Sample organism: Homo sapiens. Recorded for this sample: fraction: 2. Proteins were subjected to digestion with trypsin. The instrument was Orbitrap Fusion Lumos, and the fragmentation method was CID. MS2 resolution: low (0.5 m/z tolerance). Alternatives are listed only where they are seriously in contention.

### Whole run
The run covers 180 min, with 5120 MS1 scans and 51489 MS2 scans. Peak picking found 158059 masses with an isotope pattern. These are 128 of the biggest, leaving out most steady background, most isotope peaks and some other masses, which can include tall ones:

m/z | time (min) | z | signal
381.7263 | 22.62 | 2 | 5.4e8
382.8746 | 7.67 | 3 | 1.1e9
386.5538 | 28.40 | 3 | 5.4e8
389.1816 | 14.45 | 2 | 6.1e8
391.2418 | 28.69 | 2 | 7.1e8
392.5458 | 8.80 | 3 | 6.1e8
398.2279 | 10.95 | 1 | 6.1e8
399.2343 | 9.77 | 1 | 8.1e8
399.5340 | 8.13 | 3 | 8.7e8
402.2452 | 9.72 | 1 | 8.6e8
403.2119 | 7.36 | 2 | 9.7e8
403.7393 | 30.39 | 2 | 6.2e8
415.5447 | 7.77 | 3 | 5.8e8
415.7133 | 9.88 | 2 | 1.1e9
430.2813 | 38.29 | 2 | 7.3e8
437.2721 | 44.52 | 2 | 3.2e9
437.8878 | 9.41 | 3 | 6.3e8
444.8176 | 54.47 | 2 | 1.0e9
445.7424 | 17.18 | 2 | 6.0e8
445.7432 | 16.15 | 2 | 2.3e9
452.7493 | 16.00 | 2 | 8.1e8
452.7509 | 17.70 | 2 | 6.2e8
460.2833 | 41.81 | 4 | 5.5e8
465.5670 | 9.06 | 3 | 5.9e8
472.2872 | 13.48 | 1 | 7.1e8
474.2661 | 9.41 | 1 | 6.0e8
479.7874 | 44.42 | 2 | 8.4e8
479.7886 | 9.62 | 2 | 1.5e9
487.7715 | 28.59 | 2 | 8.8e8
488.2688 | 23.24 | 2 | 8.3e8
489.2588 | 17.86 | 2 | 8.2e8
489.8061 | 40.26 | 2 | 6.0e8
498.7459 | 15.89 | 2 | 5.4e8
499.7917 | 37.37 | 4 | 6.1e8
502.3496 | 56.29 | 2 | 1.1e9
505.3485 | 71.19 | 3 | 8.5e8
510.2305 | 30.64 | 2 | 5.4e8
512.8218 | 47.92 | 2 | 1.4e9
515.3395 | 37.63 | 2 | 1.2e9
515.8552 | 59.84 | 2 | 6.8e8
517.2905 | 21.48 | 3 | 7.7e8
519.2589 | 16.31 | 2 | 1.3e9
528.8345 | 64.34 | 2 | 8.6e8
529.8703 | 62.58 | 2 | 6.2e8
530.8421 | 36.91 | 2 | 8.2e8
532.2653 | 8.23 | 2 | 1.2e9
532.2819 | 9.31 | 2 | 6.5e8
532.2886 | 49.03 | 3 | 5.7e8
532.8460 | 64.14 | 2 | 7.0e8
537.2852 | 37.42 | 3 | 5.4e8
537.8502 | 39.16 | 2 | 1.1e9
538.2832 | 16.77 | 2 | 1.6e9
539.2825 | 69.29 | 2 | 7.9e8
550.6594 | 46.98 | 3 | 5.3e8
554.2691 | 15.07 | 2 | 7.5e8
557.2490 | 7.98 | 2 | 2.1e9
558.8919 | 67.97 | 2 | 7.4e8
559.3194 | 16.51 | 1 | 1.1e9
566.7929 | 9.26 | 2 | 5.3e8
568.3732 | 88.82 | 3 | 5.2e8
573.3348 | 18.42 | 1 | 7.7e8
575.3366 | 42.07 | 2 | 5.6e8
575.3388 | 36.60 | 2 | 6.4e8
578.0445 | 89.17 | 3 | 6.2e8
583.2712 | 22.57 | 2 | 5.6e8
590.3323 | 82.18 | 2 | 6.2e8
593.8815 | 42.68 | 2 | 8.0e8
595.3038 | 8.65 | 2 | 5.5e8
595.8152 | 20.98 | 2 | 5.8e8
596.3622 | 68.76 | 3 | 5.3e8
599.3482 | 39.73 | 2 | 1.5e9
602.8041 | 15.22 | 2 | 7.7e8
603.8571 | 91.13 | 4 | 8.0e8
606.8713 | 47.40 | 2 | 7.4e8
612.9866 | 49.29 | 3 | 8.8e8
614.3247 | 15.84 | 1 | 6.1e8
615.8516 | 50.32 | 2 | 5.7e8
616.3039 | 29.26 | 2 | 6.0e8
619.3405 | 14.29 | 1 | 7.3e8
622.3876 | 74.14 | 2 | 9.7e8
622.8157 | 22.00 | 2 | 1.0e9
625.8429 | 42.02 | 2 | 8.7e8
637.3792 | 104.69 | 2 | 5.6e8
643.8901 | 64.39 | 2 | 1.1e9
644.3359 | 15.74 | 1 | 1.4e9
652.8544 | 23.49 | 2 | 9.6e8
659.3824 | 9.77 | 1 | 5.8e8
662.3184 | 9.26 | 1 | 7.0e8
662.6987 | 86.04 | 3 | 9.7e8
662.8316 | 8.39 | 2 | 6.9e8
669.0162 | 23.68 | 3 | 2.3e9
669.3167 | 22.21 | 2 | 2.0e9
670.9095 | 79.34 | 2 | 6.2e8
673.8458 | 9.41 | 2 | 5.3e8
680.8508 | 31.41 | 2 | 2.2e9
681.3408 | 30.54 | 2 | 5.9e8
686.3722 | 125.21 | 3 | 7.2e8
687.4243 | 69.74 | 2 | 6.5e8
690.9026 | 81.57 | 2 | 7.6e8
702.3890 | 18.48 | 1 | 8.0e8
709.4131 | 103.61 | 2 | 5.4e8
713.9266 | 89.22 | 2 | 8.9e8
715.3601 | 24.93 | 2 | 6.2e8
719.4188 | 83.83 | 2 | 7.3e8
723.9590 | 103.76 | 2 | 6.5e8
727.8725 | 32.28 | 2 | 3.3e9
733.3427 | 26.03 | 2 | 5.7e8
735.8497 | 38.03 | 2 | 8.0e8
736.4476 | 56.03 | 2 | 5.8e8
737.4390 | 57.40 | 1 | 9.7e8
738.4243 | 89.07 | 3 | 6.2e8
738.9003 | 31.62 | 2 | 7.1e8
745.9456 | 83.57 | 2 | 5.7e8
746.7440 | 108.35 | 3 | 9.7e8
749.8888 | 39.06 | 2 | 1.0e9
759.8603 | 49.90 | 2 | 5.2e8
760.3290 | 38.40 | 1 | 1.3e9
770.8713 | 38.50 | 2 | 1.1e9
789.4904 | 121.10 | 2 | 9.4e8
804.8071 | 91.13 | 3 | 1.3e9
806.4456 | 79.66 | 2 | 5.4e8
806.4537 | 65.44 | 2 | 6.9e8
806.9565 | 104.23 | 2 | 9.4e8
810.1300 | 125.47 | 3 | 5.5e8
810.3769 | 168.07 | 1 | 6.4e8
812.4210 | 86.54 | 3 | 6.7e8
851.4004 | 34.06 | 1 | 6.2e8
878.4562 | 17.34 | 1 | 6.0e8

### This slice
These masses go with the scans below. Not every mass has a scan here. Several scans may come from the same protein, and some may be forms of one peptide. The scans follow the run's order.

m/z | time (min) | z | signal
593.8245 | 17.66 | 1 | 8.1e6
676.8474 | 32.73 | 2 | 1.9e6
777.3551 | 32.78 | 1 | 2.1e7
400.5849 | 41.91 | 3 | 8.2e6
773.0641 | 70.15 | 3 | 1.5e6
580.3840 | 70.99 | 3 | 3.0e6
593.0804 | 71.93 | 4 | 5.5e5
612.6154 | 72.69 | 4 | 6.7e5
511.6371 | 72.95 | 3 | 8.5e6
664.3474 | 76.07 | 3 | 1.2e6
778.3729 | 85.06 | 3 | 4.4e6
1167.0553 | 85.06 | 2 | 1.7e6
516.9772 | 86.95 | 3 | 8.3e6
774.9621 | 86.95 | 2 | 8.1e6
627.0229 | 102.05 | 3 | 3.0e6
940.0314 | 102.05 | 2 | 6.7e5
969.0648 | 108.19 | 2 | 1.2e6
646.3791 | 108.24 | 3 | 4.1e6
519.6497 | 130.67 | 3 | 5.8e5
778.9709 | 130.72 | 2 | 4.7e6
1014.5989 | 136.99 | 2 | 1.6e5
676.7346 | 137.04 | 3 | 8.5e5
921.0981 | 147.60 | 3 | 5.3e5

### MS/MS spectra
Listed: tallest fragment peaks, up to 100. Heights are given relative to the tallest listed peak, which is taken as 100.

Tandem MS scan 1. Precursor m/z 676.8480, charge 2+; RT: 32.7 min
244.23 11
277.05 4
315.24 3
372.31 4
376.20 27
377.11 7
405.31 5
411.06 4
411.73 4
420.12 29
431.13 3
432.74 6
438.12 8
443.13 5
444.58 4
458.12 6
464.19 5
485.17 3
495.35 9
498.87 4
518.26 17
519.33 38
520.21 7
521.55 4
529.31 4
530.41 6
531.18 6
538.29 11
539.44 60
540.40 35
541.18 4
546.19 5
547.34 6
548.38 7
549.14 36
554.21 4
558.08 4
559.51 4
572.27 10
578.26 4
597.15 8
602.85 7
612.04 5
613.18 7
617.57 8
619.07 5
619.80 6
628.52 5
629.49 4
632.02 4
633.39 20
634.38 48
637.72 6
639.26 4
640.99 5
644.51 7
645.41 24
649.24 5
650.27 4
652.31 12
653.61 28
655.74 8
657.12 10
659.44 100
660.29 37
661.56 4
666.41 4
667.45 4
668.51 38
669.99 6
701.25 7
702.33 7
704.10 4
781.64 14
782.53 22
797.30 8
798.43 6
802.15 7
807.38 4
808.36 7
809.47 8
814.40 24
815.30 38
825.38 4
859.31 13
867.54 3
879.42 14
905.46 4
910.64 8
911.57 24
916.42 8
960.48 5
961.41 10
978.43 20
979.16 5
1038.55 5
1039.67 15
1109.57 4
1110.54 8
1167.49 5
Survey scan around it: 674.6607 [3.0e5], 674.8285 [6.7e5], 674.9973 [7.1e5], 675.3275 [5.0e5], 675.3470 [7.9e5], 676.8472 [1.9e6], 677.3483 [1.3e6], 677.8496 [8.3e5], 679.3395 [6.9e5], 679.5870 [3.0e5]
Sequence: NEAQEEIYK(tmt)
Posterior probability: 99%
Marked peaks: 244.23 [b2], 315.24 [b3], 376.20 [y1], 377.11 [y1 iso1], 443.13 [b4], 539.44 [y2], 554.21 [b5-H2O], 572.27 [b5], 634.38 [y3-H2O], 652.31 [y3], 701.25 [b6], 781.64 [y4], 797.30 [b7-NH3], 814.40 [b7], 910.64 [y5], 960.48 [b8-NH3], 1038.55 [y6], 1109.57 [y7]

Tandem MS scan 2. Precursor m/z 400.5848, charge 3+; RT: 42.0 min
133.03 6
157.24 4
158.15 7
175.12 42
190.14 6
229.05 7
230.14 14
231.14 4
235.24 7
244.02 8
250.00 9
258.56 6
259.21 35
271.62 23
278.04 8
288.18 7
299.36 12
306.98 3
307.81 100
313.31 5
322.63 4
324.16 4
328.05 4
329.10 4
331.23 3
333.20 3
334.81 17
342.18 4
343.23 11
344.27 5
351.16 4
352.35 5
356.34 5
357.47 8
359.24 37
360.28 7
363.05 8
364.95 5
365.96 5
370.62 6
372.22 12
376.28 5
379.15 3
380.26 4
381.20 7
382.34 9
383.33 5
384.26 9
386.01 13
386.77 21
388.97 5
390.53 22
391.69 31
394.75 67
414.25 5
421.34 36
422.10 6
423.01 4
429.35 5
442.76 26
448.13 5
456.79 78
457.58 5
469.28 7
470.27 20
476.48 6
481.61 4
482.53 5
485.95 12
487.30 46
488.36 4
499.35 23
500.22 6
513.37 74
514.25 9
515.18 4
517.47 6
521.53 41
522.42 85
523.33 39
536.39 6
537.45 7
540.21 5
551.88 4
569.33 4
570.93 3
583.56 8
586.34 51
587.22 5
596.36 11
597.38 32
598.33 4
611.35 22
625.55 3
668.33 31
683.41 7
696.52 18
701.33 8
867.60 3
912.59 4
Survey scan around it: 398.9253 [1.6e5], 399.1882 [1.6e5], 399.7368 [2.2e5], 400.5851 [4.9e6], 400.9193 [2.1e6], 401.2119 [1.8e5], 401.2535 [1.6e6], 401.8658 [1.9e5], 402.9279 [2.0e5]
Sequence: (tmt)-LRDVQALR
Posterior probability: 99%
Marked peaks: 175.12 [y1], 288.18 [y2], 307.81 [b3^2], 343.23 [b1], 351.16 [y6^2], 359.24 [y3], 360.28 [y3 iso1], 394.75 [parent-H2O^3], 421.34 [b5^2], 456.79 [b6^2], 470.27 [y4-NH3], 487.30 [y4], 488.36 [y4 iso1], 499.35 [b2], 500.22 [b2 iso1], 513.37 [b7^2], 586.34 [y5 or a3], 596.36 [b3-H2O], 597.38 [b3-NH3], 598.33 [b3-NH3 iso1], 701.33 [y6], 912.59 [b6]

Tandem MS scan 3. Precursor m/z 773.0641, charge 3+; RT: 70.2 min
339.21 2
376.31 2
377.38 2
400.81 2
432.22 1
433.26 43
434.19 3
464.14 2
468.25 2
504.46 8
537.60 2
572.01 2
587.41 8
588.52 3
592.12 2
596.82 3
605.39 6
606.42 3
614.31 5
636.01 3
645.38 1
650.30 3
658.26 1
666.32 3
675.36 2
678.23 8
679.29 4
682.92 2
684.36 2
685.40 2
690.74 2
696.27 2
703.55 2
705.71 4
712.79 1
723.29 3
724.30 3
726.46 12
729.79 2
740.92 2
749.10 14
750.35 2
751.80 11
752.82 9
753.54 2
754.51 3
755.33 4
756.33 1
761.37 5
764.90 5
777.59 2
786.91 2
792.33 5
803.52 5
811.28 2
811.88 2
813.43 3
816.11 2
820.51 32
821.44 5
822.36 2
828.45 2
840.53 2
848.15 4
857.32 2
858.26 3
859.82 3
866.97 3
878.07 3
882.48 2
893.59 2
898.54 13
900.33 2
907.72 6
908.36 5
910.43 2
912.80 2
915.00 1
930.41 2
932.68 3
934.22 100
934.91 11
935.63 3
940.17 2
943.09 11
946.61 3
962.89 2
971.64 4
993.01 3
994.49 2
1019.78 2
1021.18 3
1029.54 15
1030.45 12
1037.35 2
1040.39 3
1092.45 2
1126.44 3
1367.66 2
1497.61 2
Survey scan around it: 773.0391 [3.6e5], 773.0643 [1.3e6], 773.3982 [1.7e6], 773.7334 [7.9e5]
Sequence: (tmt)-DLEPESEPQLESETAGK(tmt)
Posterior probability: 99%
Marked peaks: 376.31 [y1], 433.26 [y2], 434.19 [y2 iso1], 504.46 [y3], 587.41 [b3 or y4-H2O], 605.39 [y4], 606.42 [y4 iso1], 749.10 [b11^2], 803.52 [y6-H2O], 813.43 [b5], 898.54 [b14-H2O^2], 934.22 [b15-H2O^2], 943.09 [b15^2], 971.64 [b16^2], 1029.54 [b7], 1030.45 [b7 iso1], 1126.44 [b8]

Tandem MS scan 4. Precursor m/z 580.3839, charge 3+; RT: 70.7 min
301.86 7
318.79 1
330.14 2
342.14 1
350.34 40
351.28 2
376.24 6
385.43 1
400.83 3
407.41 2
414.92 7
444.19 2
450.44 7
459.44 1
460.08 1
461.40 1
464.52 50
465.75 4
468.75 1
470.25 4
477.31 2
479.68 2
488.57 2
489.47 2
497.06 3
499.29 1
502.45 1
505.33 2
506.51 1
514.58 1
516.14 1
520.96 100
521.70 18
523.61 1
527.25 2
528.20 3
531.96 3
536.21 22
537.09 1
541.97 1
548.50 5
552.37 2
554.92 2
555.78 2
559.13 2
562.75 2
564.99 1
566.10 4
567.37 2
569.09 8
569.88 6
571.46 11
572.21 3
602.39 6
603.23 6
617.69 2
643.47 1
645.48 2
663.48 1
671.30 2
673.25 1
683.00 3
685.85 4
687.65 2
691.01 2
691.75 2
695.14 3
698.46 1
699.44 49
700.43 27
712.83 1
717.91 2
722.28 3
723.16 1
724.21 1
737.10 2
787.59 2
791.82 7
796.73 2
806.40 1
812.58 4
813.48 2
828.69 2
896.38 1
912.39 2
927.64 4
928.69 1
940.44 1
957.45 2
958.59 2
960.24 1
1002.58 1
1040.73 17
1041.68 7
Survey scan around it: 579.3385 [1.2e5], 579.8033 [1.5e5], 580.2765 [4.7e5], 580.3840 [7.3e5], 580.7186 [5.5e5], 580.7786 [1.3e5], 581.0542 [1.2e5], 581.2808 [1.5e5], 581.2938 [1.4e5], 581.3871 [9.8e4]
Sequence: (tmt)-K(tmt)AGLVIPPEK(tmt)
Posterior probability: 99%
Marked peaks: 350.34 [y4^2], 376.24 [y1], 414.92 [b4^2], 464.52 [b5^2], 520.96 [b6^2], 602.39 [y3], 699.44 [y4], 700.43 [y4 iso1], 812.58 [y5], 813.48 [y5 iso1], 927.64 [b5], 928.69 [b5 iso1], 1040.73 [b6], 1041.68 [b6 iso1]

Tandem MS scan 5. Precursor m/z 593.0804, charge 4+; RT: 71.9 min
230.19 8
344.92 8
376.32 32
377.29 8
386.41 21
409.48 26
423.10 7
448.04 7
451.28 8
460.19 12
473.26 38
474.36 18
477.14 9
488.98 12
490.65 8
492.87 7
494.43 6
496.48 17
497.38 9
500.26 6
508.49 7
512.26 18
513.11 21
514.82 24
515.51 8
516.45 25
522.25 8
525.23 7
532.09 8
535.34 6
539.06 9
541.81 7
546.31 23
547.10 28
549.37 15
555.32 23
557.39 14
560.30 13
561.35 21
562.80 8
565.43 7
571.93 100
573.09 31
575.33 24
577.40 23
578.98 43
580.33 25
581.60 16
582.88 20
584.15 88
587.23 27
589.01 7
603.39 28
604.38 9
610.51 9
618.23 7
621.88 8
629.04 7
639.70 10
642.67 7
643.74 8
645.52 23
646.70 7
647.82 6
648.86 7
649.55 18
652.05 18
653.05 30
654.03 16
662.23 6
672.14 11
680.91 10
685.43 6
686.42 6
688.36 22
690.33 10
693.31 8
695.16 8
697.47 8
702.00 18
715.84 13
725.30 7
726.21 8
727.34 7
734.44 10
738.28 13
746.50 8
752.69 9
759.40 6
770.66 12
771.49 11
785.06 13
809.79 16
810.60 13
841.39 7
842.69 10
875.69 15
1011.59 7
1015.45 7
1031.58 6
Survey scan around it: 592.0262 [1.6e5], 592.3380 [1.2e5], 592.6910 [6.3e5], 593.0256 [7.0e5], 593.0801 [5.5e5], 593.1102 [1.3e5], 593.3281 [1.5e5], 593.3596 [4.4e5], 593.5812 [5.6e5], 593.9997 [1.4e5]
Sequence: (tmt)-SELEEQQMHLNVGLRK(tmt)
Posterior probability: 90%
Marked peaks: 376.32 [y1], 377.29 [y1 iso1], 473.26 [b6^2], 645.52 [y3], 646.70 [y3 iso1], 648.86 [y9^2], 688.36 [b4], 785.06 [b11^2]

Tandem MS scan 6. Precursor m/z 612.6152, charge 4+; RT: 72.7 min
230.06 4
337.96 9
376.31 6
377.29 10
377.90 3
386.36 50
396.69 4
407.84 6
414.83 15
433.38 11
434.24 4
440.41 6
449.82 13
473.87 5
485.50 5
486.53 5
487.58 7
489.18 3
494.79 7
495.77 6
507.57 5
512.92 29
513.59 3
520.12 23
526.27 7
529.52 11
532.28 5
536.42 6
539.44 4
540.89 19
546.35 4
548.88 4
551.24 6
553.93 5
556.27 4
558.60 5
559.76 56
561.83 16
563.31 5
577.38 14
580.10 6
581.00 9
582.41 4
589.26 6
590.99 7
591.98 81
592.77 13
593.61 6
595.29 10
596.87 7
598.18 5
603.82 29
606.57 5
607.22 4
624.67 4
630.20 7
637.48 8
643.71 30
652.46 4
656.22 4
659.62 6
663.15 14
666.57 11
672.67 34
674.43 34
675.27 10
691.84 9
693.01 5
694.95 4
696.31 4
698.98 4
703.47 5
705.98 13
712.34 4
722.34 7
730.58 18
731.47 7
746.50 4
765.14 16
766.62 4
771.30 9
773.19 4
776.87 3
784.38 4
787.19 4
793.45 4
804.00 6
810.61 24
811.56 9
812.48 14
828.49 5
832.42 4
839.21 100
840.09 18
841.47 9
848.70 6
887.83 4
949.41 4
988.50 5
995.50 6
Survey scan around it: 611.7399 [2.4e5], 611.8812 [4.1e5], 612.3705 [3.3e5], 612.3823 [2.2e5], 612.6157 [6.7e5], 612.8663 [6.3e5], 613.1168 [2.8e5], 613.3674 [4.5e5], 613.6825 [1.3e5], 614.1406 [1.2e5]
Sequence: (tmt)-LAEHK(tmt)PLVLC(cam)GPPGSGK(tmt)
Posterior probability: 99%
Marked peaks: 337.96 [y5^2], 376.31 [y1], 386.36 [a2], 414.83 [y7^2], 433.38 [y2], 434.24 [y2 iso1], 449.82 [b8^3], 540.89 [b10^3], 559.76 [b11^3], 577.38 [y4], 591.98 [y10-H2O^2 or b12^3], 643.71 [b14^3], 672.67 [b15^3], 674.43 [y5], 675.27 [y5 iso1], 705.98 [y12^2], 730.58 [b9^2], 771.30 [y6], 810.61 [b10^2 or y7-H2O], 828.49 [y7], 839.21 [b11^2], 988.50 [y8]

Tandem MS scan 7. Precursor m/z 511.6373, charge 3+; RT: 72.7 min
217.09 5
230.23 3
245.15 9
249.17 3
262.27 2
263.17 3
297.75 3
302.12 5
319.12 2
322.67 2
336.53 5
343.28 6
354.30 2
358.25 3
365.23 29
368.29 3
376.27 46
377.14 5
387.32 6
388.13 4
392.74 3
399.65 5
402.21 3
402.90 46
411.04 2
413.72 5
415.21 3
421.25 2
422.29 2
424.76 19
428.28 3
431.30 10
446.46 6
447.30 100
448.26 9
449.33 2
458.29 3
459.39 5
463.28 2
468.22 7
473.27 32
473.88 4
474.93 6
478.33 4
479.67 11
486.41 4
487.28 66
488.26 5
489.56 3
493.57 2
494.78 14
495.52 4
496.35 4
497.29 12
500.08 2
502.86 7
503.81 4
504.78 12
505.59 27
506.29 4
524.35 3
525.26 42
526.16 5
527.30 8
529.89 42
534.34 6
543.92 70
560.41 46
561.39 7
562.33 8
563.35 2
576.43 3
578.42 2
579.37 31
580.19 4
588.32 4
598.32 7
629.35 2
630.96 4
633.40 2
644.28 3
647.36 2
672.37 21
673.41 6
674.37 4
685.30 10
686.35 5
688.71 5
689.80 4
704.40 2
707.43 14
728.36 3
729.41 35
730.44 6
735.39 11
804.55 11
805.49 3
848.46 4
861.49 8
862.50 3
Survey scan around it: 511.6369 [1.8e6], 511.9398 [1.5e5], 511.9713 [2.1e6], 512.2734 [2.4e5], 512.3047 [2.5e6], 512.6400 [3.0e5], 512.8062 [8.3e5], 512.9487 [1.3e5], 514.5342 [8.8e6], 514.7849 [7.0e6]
Sequence: (tmt)-ASHFGPFIAK(tmt)
Posterior probability: 99%
Marked peaks: 365.23 [b5^2], 376.27 [y1], 377.14 [y1 iso1], 402.90 [y5^2], 431.30 [y6^2], 447.30 [y2], 448.26 [y2 iso1], 487.28 [b7^2], 497.29 [a3], 504.78 [y7^2], 505.59 [parent-H2O^3], 525.26 [b3], 526.16 [b3 iso1], 543.92 [b8^2], 560.41 [y3], 561.39 [y3 iso1], 579.37 [b9^2], 672.37 [b4], 673.41 [b4 iso1], 707.43 [y4], 729.41 [b5], 730.44 [b5 iso1], 804.55 [y5], 805.49 [y5 iso1], 861.49 [y6], 862.50 [y6 iso1]

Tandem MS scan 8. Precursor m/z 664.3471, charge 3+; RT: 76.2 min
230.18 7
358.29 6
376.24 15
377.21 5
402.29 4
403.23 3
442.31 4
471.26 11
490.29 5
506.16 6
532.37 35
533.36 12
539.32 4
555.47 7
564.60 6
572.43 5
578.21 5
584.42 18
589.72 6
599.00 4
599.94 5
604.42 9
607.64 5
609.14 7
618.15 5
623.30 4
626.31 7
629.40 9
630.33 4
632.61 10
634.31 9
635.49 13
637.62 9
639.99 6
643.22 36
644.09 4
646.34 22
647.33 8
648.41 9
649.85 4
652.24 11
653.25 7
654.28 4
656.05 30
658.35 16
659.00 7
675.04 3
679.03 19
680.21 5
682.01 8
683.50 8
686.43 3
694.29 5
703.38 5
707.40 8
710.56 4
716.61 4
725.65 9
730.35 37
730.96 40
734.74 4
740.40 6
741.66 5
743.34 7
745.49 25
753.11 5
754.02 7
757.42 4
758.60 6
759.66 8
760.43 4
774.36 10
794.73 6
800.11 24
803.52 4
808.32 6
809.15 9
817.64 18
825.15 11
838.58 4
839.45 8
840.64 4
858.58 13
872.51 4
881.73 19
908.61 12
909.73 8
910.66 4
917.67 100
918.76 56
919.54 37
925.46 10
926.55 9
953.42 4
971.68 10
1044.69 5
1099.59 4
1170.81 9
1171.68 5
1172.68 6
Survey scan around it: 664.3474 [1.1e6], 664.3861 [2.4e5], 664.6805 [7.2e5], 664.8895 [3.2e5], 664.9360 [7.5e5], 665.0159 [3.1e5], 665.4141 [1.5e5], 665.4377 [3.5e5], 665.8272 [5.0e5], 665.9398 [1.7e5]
Sequence: no peptide assigned

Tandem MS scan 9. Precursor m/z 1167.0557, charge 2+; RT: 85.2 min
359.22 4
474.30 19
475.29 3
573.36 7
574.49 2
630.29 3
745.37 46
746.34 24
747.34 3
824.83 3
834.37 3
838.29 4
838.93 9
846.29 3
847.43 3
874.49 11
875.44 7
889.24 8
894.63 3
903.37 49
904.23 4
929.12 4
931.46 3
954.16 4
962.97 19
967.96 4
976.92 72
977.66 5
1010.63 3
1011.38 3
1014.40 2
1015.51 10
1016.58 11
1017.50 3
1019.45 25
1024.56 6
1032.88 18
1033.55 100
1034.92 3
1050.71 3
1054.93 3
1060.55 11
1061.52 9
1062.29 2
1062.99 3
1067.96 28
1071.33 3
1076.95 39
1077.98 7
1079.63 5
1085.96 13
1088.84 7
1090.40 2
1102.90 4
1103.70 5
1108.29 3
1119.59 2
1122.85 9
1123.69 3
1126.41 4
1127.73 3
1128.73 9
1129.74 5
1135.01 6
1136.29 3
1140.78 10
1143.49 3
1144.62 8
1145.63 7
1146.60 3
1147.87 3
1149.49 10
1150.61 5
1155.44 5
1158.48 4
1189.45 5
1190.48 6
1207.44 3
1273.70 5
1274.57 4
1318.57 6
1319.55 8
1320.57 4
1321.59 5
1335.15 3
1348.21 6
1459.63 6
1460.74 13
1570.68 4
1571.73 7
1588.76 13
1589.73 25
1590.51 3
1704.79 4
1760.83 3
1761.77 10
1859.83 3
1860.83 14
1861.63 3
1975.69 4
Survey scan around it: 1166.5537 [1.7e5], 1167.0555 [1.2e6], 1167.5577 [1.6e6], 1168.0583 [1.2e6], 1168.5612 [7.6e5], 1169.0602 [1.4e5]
Sequence: (tmt)-EDVGDEGEEEK(tmt)EFISY
Posterior probability: 99%
Marked peaks: 359.22 [b1], 474.30 [b2], 475.29 [b2 iso1], 573.36 [b3], 574.49 [b3 iso1], 630.29 [b4], 745.37 [b5], 746.34 [b5 iso1], 874.49 [b6], 875.44 [b6 iso1], 903.37 [a7 or b12^2], 931.46 [b7], 976.92 [b13^2], 1015.51 [y6], 1060.55 [b8], 1061.52 [b8 iso1], 1076.95 [b15^2], 1144.62 [y7], 1145.63 [y7 iso1], 1189.45 [b9], 1273.70 [y8], 1274.57 [y8 iso1], 1318.57 [b10], 1570.68 [y11-H2O], 1571.73 [y11-NH3], 1588.76 [y11], 1760.83 [y13], 1859.83 [y14]

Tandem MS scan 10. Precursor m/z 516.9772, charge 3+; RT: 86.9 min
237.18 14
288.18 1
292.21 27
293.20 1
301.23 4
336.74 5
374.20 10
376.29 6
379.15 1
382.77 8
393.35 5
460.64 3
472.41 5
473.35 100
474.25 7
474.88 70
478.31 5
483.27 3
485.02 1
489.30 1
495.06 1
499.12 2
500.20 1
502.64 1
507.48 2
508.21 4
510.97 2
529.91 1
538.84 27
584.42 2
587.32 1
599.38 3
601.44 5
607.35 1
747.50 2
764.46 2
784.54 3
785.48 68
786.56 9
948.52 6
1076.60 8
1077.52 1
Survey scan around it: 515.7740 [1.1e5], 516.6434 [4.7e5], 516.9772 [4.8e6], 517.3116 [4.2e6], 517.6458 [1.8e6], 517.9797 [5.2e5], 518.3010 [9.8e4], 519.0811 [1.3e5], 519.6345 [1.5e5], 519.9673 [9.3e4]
Sequence: (tmt)-FTPPIYQPK(tmt)
Posterior probability: 99%
Marked peaks: 237.18 [y2^2], 292.21 [y3-H2O^2], 301.23 [y3^2], 336.74 [b4^2], 374.20 [y4-NH3^2 or y4-H2O^2], 376.29 [y1], 382.77 [y4^2], 393.35 [b5^2], 473.35 [y2], 474.25 [y2 iso1], 474.88 [b6^2], 478.31 [b2], 538.84 [b7^2], 601.44 [y3], 764.46 [y4], 785.48 [b5], 786.56 [b5 iso1], 948.52 [b6], 1076.60 [b7], 1077.52 [b7 iso1]

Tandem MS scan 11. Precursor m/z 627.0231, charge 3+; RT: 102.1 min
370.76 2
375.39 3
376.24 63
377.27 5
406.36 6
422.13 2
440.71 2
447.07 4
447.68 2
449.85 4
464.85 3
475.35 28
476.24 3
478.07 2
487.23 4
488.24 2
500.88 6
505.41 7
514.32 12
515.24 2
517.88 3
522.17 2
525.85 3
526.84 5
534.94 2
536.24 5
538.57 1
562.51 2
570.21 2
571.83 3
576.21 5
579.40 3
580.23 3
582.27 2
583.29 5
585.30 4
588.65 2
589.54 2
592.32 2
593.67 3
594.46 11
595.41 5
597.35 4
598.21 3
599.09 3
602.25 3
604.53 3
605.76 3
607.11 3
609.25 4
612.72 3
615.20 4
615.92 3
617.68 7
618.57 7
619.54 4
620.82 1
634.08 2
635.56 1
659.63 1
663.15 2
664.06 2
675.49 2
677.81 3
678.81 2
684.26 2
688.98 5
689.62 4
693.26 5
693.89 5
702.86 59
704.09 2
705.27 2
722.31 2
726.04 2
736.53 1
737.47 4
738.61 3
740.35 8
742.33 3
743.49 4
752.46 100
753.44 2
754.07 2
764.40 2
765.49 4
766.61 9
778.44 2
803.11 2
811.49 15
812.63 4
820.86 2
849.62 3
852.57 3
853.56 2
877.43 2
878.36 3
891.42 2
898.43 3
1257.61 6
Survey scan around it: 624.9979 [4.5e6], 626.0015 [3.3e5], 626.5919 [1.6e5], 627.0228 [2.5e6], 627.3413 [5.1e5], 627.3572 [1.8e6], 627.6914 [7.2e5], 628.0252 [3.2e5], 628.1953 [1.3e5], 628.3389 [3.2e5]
Sequence: (tmt)-NAVLLASEDDFVK(tmt)
Posterior probability: 99%
Marked peaks: 376.24 [y1], 377.27 [y1 iso1], 475.35 [y2], 476.24 [y2 iso1], 514.32 [b3], 515.24 [b3 iso1], 571.83 [b9^2], 702.86 [b11^2], 737.47 [y4], 740.35 [b5], 752.46 [b12^2], 811.49 [b6], 812.63 [b6 iso1], 898.43 [b7], 1257.61 [b10]

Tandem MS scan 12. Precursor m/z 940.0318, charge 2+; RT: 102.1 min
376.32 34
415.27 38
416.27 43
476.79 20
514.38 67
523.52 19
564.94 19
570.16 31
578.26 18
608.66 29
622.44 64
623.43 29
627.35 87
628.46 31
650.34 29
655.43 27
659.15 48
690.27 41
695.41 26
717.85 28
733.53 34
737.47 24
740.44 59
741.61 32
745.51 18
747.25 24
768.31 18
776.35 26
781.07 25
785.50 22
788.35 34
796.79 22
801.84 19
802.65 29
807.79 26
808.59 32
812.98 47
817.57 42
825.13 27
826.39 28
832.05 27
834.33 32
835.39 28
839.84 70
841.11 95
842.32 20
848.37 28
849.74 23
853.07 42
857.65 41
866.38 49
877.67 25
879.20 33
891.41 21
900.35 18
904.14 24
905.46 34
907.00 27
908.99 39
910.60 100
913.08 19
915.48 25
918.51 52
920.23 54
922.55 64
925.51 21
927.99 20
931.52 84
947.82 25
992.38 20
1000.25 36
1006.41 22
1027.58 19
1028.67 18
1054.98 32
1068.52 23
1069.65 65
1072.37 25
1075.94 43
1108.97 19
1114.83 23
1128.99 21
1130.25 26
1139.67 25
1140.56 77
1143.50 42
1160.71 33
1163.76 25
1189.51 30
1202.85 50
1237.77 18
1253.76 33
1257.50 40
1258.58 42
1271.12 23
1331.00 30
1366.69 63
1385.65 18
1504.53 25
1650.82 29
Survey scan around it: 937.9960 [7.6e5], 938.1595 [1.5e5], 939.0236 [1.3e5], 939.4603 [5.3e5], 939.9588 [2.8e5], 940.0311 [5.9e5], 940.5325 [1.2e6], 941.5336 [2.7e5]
Same neutral mass as scan 11, at another charge and at about the same time. Recurring here: that scan's b3, b5, b10, y1 and y4.
Sequence: (tmt)-NAVLLASEDDFVK(tmt)
Posterior probability: 90%
Marked peaks: 376.32 [y1], 415.27 [b2], 514.38 [b3], 622.44 [y3], 623.43 [y3 iso1], 627.35 [b4], 628.46 [b4 iso1], 737.47 [y4], 740.44 [b5], 741.61 [b5 iso1], 1027.58 [b8], 1068.52 [y7], 1139.67 [y8], 1257.50 [b10]

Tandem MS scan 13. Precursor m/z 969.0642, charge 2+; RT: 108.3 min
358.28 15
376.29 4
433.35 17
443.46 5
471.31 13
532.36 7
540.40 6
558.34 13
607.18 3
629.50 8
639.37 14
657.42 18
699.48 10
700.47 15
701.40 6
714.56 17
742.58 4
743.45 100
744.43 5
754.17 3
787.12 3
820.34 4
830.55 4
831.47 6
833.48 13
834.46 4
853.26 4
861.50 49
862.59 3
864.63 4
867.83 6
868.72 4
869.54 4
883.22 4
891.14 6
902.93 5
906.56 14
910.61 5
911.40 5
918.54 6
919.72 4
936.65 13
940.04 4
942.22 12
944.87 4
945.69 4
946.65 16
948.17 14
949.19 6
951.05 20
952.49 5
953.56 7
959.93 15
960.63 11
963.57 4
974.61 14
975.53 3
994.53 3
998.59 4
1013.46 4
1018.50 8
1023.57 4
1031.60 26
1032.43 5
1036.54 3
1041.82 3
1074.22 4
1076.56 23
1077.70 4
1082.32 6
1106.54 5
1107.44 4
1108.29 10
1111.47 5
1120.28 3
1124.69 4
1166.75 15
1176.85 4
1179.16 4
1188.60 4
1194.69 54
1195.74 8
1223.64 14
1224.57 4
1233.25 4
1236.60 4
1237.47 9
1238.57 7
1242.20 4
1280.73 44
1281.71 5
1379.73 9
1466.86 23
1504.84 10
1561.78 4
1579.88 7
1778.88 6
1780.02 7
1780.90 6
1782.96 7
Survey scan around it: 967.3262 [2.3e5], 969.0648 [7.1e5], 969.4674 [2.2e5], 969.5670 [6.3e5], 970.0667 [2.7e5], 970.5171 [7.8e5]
Sequence: (tmt)-QISVGFIGYPNVGK(tmt)
Posterior probability: 99%
Marked peaks: 358.28 [b1], 376.29 [y1], 433.35 [y2], 443.46 [a2], 471.31 [b2], 532.36 [y3], 540.40 [b3-H2O], 558.34 [b3], 629.50 [a4], 639.37 [b4-H2O], 657.42 [b4], 714.56 [b5], 743.45 [y5], 744.43 [y5 iso1], 833.48 [a6], 861.50 [b6], 862.59 [b6 iso1], 906.56 [y6], 946.65 [a7], 959.93 [parent-H2O^2], 963.57 [y7], 974.61 [b7], 975.53 [b7 iso1], 1031.60 [b8], 1032.43 [b8 iso1], 1076.56 [y8], 1077.70 [y8 iso1], 1194.69 [b9], 1195.74 [b9 iso1], 1223.64 [y9], 1224.57 [y9 iso1], 1280.73 [y10], 1281.71 [y10 iso1], 1379.73 [y11], 1466.86 [y12], 1504.84 [b12], 1561.78 [b13], 1579.88 [y13]

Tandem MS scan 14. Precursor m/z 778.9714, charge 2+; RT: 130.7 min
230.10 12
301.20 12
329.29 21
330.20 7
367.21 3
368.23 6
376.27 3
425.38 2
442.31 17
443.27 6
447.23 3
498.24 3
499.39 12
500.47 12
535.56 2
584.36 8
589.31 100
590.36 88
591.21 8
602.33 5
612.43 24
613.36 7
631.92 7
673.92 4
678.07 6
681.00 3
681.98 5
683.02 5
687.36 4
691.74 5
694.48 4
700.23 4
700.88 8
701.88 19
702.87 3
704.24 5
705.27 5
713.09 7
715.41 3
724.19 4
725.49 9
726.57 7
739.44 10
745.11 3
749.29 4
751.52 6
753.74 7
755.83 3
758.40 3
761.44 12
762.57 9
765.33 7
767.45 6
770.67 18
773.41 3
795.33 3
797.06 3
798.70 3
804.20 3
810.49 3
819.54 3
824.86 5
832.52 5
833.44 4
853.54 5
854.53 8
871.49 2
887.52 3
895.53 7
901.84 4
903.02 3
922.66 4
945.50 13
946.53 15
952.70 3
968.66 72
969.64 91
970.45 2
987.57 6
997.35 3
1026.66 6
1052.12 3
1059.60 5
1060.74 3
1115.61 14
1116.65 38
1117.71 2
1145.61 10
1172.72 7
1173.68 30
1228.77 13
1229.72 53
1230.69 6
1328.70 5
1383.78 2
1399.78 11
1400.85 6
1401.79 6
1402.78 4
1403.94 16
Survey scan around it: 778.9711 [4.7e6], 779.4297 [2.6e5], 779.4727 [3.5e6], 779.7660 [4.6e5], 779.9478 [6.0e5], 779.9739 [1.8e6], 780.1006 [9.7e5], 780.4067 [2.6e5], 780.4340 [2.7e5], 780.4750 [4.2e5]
Sequence: (tmt)-VIGILQDGFPIR
Posterior probability: 99%
Marked peaks: 301.20 [a1], 329.29 [b1], 367.21 [y3-H2O], 368.23 [y3-NH3], 442.31 [b2], 443.27 [b2 iso1], 499.39 [b3], 584.36 [a4], 589.31 [y5], 612.43 [b4], 613.36 [b4 iso1], 687.36 [y6-NH3], 725.49 [b5], 832.52 [y7], 853.54 [b6], 945.50 [y8], 968.66 [b7], 1115.61 [y10], 1172.72 [b9], 1228.77 [y11]

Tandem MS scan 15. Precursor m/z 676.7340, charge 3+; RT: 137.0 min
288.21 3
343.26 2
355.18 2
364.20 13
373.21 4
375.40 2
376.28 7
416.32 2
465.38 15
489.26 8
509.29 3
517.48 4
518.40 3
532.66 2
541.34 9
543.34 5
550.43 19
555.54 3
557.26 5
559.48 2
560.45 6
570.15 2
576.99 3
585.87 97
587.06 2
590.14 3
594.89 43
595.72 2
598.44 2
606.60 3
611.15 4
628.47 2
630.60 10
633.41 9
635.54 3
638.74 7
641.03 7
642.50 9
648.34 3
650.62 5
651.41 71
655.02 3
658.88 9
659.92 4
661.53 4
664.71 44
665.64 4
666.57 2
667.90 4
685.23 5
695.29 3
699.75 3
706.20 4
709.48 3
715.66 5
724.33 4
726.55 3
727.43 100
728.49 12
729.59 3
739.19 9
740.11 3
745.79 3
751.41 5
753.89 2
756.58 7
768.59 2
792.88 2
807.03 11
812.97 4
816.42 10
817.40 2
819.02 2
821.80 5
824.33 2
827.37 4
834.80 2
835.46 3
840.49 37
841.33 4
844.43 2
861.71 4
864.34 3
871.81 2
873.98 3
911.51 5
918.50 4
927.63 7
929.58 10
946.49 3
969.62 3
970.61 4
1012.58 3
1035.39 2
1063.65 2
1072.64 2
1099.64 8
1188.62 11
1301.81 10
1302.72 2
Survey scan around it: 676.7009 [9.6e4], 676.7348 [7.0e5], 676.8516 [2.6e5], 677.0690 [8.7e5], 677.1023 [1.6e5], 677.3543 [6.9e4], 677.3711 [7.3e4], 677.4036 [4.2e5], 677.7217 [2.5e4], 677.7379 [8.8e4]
Sequence: (tmt)-LSLSN(deam)AISTALPLTQLR
Posterior probability: 98%
Marked peaks: 288.21 [y2], 343.26 [b1], 364.20 [y6^2], 416.32 [y3], 465.38 [b7^2], 541.34 [y10-H2O^2], 543.34 [b3], 550.43 [y10^2 or b9-H2O^2], 585.87 [b10-H2O^2], 594.89 [b10^2], 630.60 [b4 or y5], 633.41 [y12-H2O^2], 642.50 [y12^2 or b11-H2O^2], 651.41 [b11^2], 727.43 [y6], 728.49 [y6 iso1], 807.03 [b14^2], 816.42 [b6], 817.40 [b6 iso1], 840.49 [y7], 841.33 [y7 iso1], 929.58 [b7], 1012.58 [y9], 1099.64 [y10], 1188.62 [b10], 1301.81 [b11], 1302.72 [b11 iso1]

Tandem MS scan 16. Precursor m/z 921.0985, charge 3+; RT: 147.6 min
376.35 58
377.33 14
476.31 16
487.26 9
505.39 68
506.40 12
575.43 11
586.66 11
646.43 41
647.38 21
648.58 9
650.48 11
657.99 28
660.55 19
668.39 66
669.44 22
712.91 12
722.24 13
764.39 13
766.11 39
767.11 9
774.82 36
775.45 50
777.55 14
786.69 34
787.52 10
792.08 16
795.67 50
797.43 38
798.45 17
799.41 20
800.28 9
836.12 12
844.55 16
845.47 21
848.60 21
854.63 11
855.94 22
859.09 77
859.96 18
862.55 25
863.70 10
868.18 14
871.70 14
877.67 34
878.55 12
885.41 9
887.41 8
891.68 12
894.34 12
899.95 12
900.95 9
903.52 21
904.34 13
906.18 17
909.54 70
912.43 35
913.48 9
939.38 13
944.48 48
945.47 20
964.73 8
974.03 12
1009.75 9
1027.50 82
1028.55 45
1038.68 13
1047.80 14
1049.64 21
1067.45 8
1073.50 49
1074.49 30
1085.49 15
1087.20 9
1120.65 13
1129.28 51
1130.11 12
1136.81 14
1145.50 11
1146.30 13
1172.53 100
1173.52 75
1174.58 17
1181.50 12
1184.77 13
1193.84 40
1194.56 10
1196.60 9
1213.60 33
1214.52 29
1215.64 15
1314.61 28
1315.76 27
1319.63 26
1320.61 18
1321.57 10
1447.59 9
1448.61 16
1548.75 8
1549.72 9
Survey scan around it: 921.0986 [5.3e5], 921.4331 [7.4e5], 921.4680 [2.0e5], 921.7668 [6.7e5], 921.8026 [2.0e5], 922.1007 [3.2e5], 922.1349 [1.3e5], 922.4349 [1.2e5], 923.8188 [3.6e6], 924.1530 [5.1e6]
Sequence: (tmt)-VM(ox)VAC(triox)FEVFQTWDDEYEK(tmt)
Posterior probability: 85%
Marked peaks: 376.35 [y1], 377.33 [y1 iso1], 476.31 [b2], 505.39 [y2], 506.40 [y2 iso1], 575.43 [b3], 646.43 [b4], 647.38 [b4 iso1], 657.99 [y8^2], 660.55 [b9^2], 668.39 [y3], 669.44 [y3 iso1], 766.11 [b11-H2O^2], 774.82 [b11^2], 795.67 [y10^2], 797.43 [y4 or b5], 859.09 [b12-H2O^2], 868.18 [b12^2], 909.54 [y12^2], 912.43 [y5], 913.48 [y5 iso1], 944.48 [b6], 945.47 [b6 iso1], 974.03 [b14-H2O^2 or y13-H2O^2], 1027.50 [y6], 1028.55 [y6 iso1], 1038.68 [b15-H2O^2], 1073.50 [b7], 1074.49 [b7 iso1], 1129.28 [b16^2], 1172.53 [b8], 1173.52 [b8 iso1], 1193.84 [b17^2], 1196.60 [y7-NH3], 1213.60 [y7], 1214.52 [y7 iso1], 1314.61 [y8], 1315.76 [y8 iso1], 1319.63 [b9], 1320.61 [b9 iso1], 1548.75 [b11], 1549.72 [b11 iso1]

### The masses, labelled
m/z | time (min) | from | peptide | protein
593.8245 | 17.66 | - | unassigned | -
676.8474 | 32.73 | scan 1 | NEAQEEIYK(tmt) | GNL2
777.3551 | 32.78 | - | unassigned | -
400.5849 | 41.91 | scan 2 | (tmt)-LRDVQALR | TTPAL
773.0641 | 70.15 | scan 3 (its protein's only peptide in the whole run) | (tmt)-DLEPESEPQLESETAGK(tmt) | EPS8L1 (rests on one peptide)
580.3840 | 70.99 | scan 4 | (tmt)-K(tmt)AGLVIPPEK(tmt) | MRPL45
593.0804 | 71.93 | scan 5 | (tmt)-SELEEQQMHLNVGLRK(tmt) | DYNC1H1
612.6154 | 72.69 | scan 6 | (tmt)-LAEHK(tmt)PLVLC(cam)GPPGSGK(tmt) | DYNC1H1
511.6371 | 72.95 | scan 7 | (tmt)-ASHFGPFIAK(tmt) | TTPAL
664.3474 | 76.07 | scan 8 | unassigned | -
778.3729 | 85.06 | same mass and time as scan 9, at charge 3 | (tmt)-EDVGDEGEEEK(tmt)EFISY | DYNC1H1
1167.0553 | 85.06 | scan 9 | (tmt)-EDVGDEGEEEK(tmt)EFISY | DYNC1H1
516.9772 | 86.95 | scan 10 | (tmt)-FTPPIYQPK(tmt) | MRPL45
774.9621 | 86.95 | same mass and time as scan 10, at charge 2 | (tmt)-FTPPIYQPK(tmt) | MRPL45
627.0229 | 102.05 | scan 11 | (tmt)-NAVLLASEDDFVK(tmt) | TTPAL
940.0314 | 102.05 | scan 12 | (tmt)-NAVLLASEDDFVK(tmt) | TTPAL
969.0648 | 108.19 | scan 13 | (tmt)-QISVGFIGYPNVGK(tmt) | GNL2
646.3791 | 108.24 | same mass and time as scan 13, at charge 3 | (tmt)-QISVGFIGYPNVGK(tmt) | GNL2
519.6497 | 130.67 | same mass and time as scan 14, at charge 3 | (tmt)-VIGILQDGFPIR | TTPAL
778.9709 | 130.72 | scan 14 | (tmt)-VIGILQDGFPIR | TTPAL
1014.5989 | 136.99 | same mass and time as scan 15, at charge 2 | (tmt)-LSLSN(deam)AISTALPLTQLR | DYNC1H1
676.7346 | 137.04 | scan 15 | (tmt)-LSLSN(deam)AISTALPLTQLR | DYNC1H1
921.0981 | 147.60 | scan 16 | (tmt)-VM(ox)VAC(triox)FEVFQTWDDEYEK(tmt) | DYNC1H1

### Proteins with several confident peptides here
- Scans 1 and 13: 2 peptides of Nucleolar GTP-binding protein 2 (GNL2, Q13823). These scans cover residues 191-199 and 310-323 of its 731 residues.
- Scans 2, 7, 11, 12 and 14: 4 peptides of Alpha-tocopherol transfer protein-like (TTPAL, Q9BTX7). These scans cover residues 55-62, 197-206, 208-219 and 287-299 of its 342 residues.
- Scans 4 and 10: 2 peptides of Large ribosomal subunit protein mL45 (MRPL45, Q9BRJ2). These scans cover residues 41-49 and 62-71 of its 306 residues.
- Scans 5, 6, 9, 15 and 16: 5 peptides of Cytoplasmic dynein 1 heavy chain 1 (DYNC1H1, Q14204). These scans cover residues 86-101, 412-429, 2585-2601, 3192-3207 and 4575-4591 of its 4646 residues.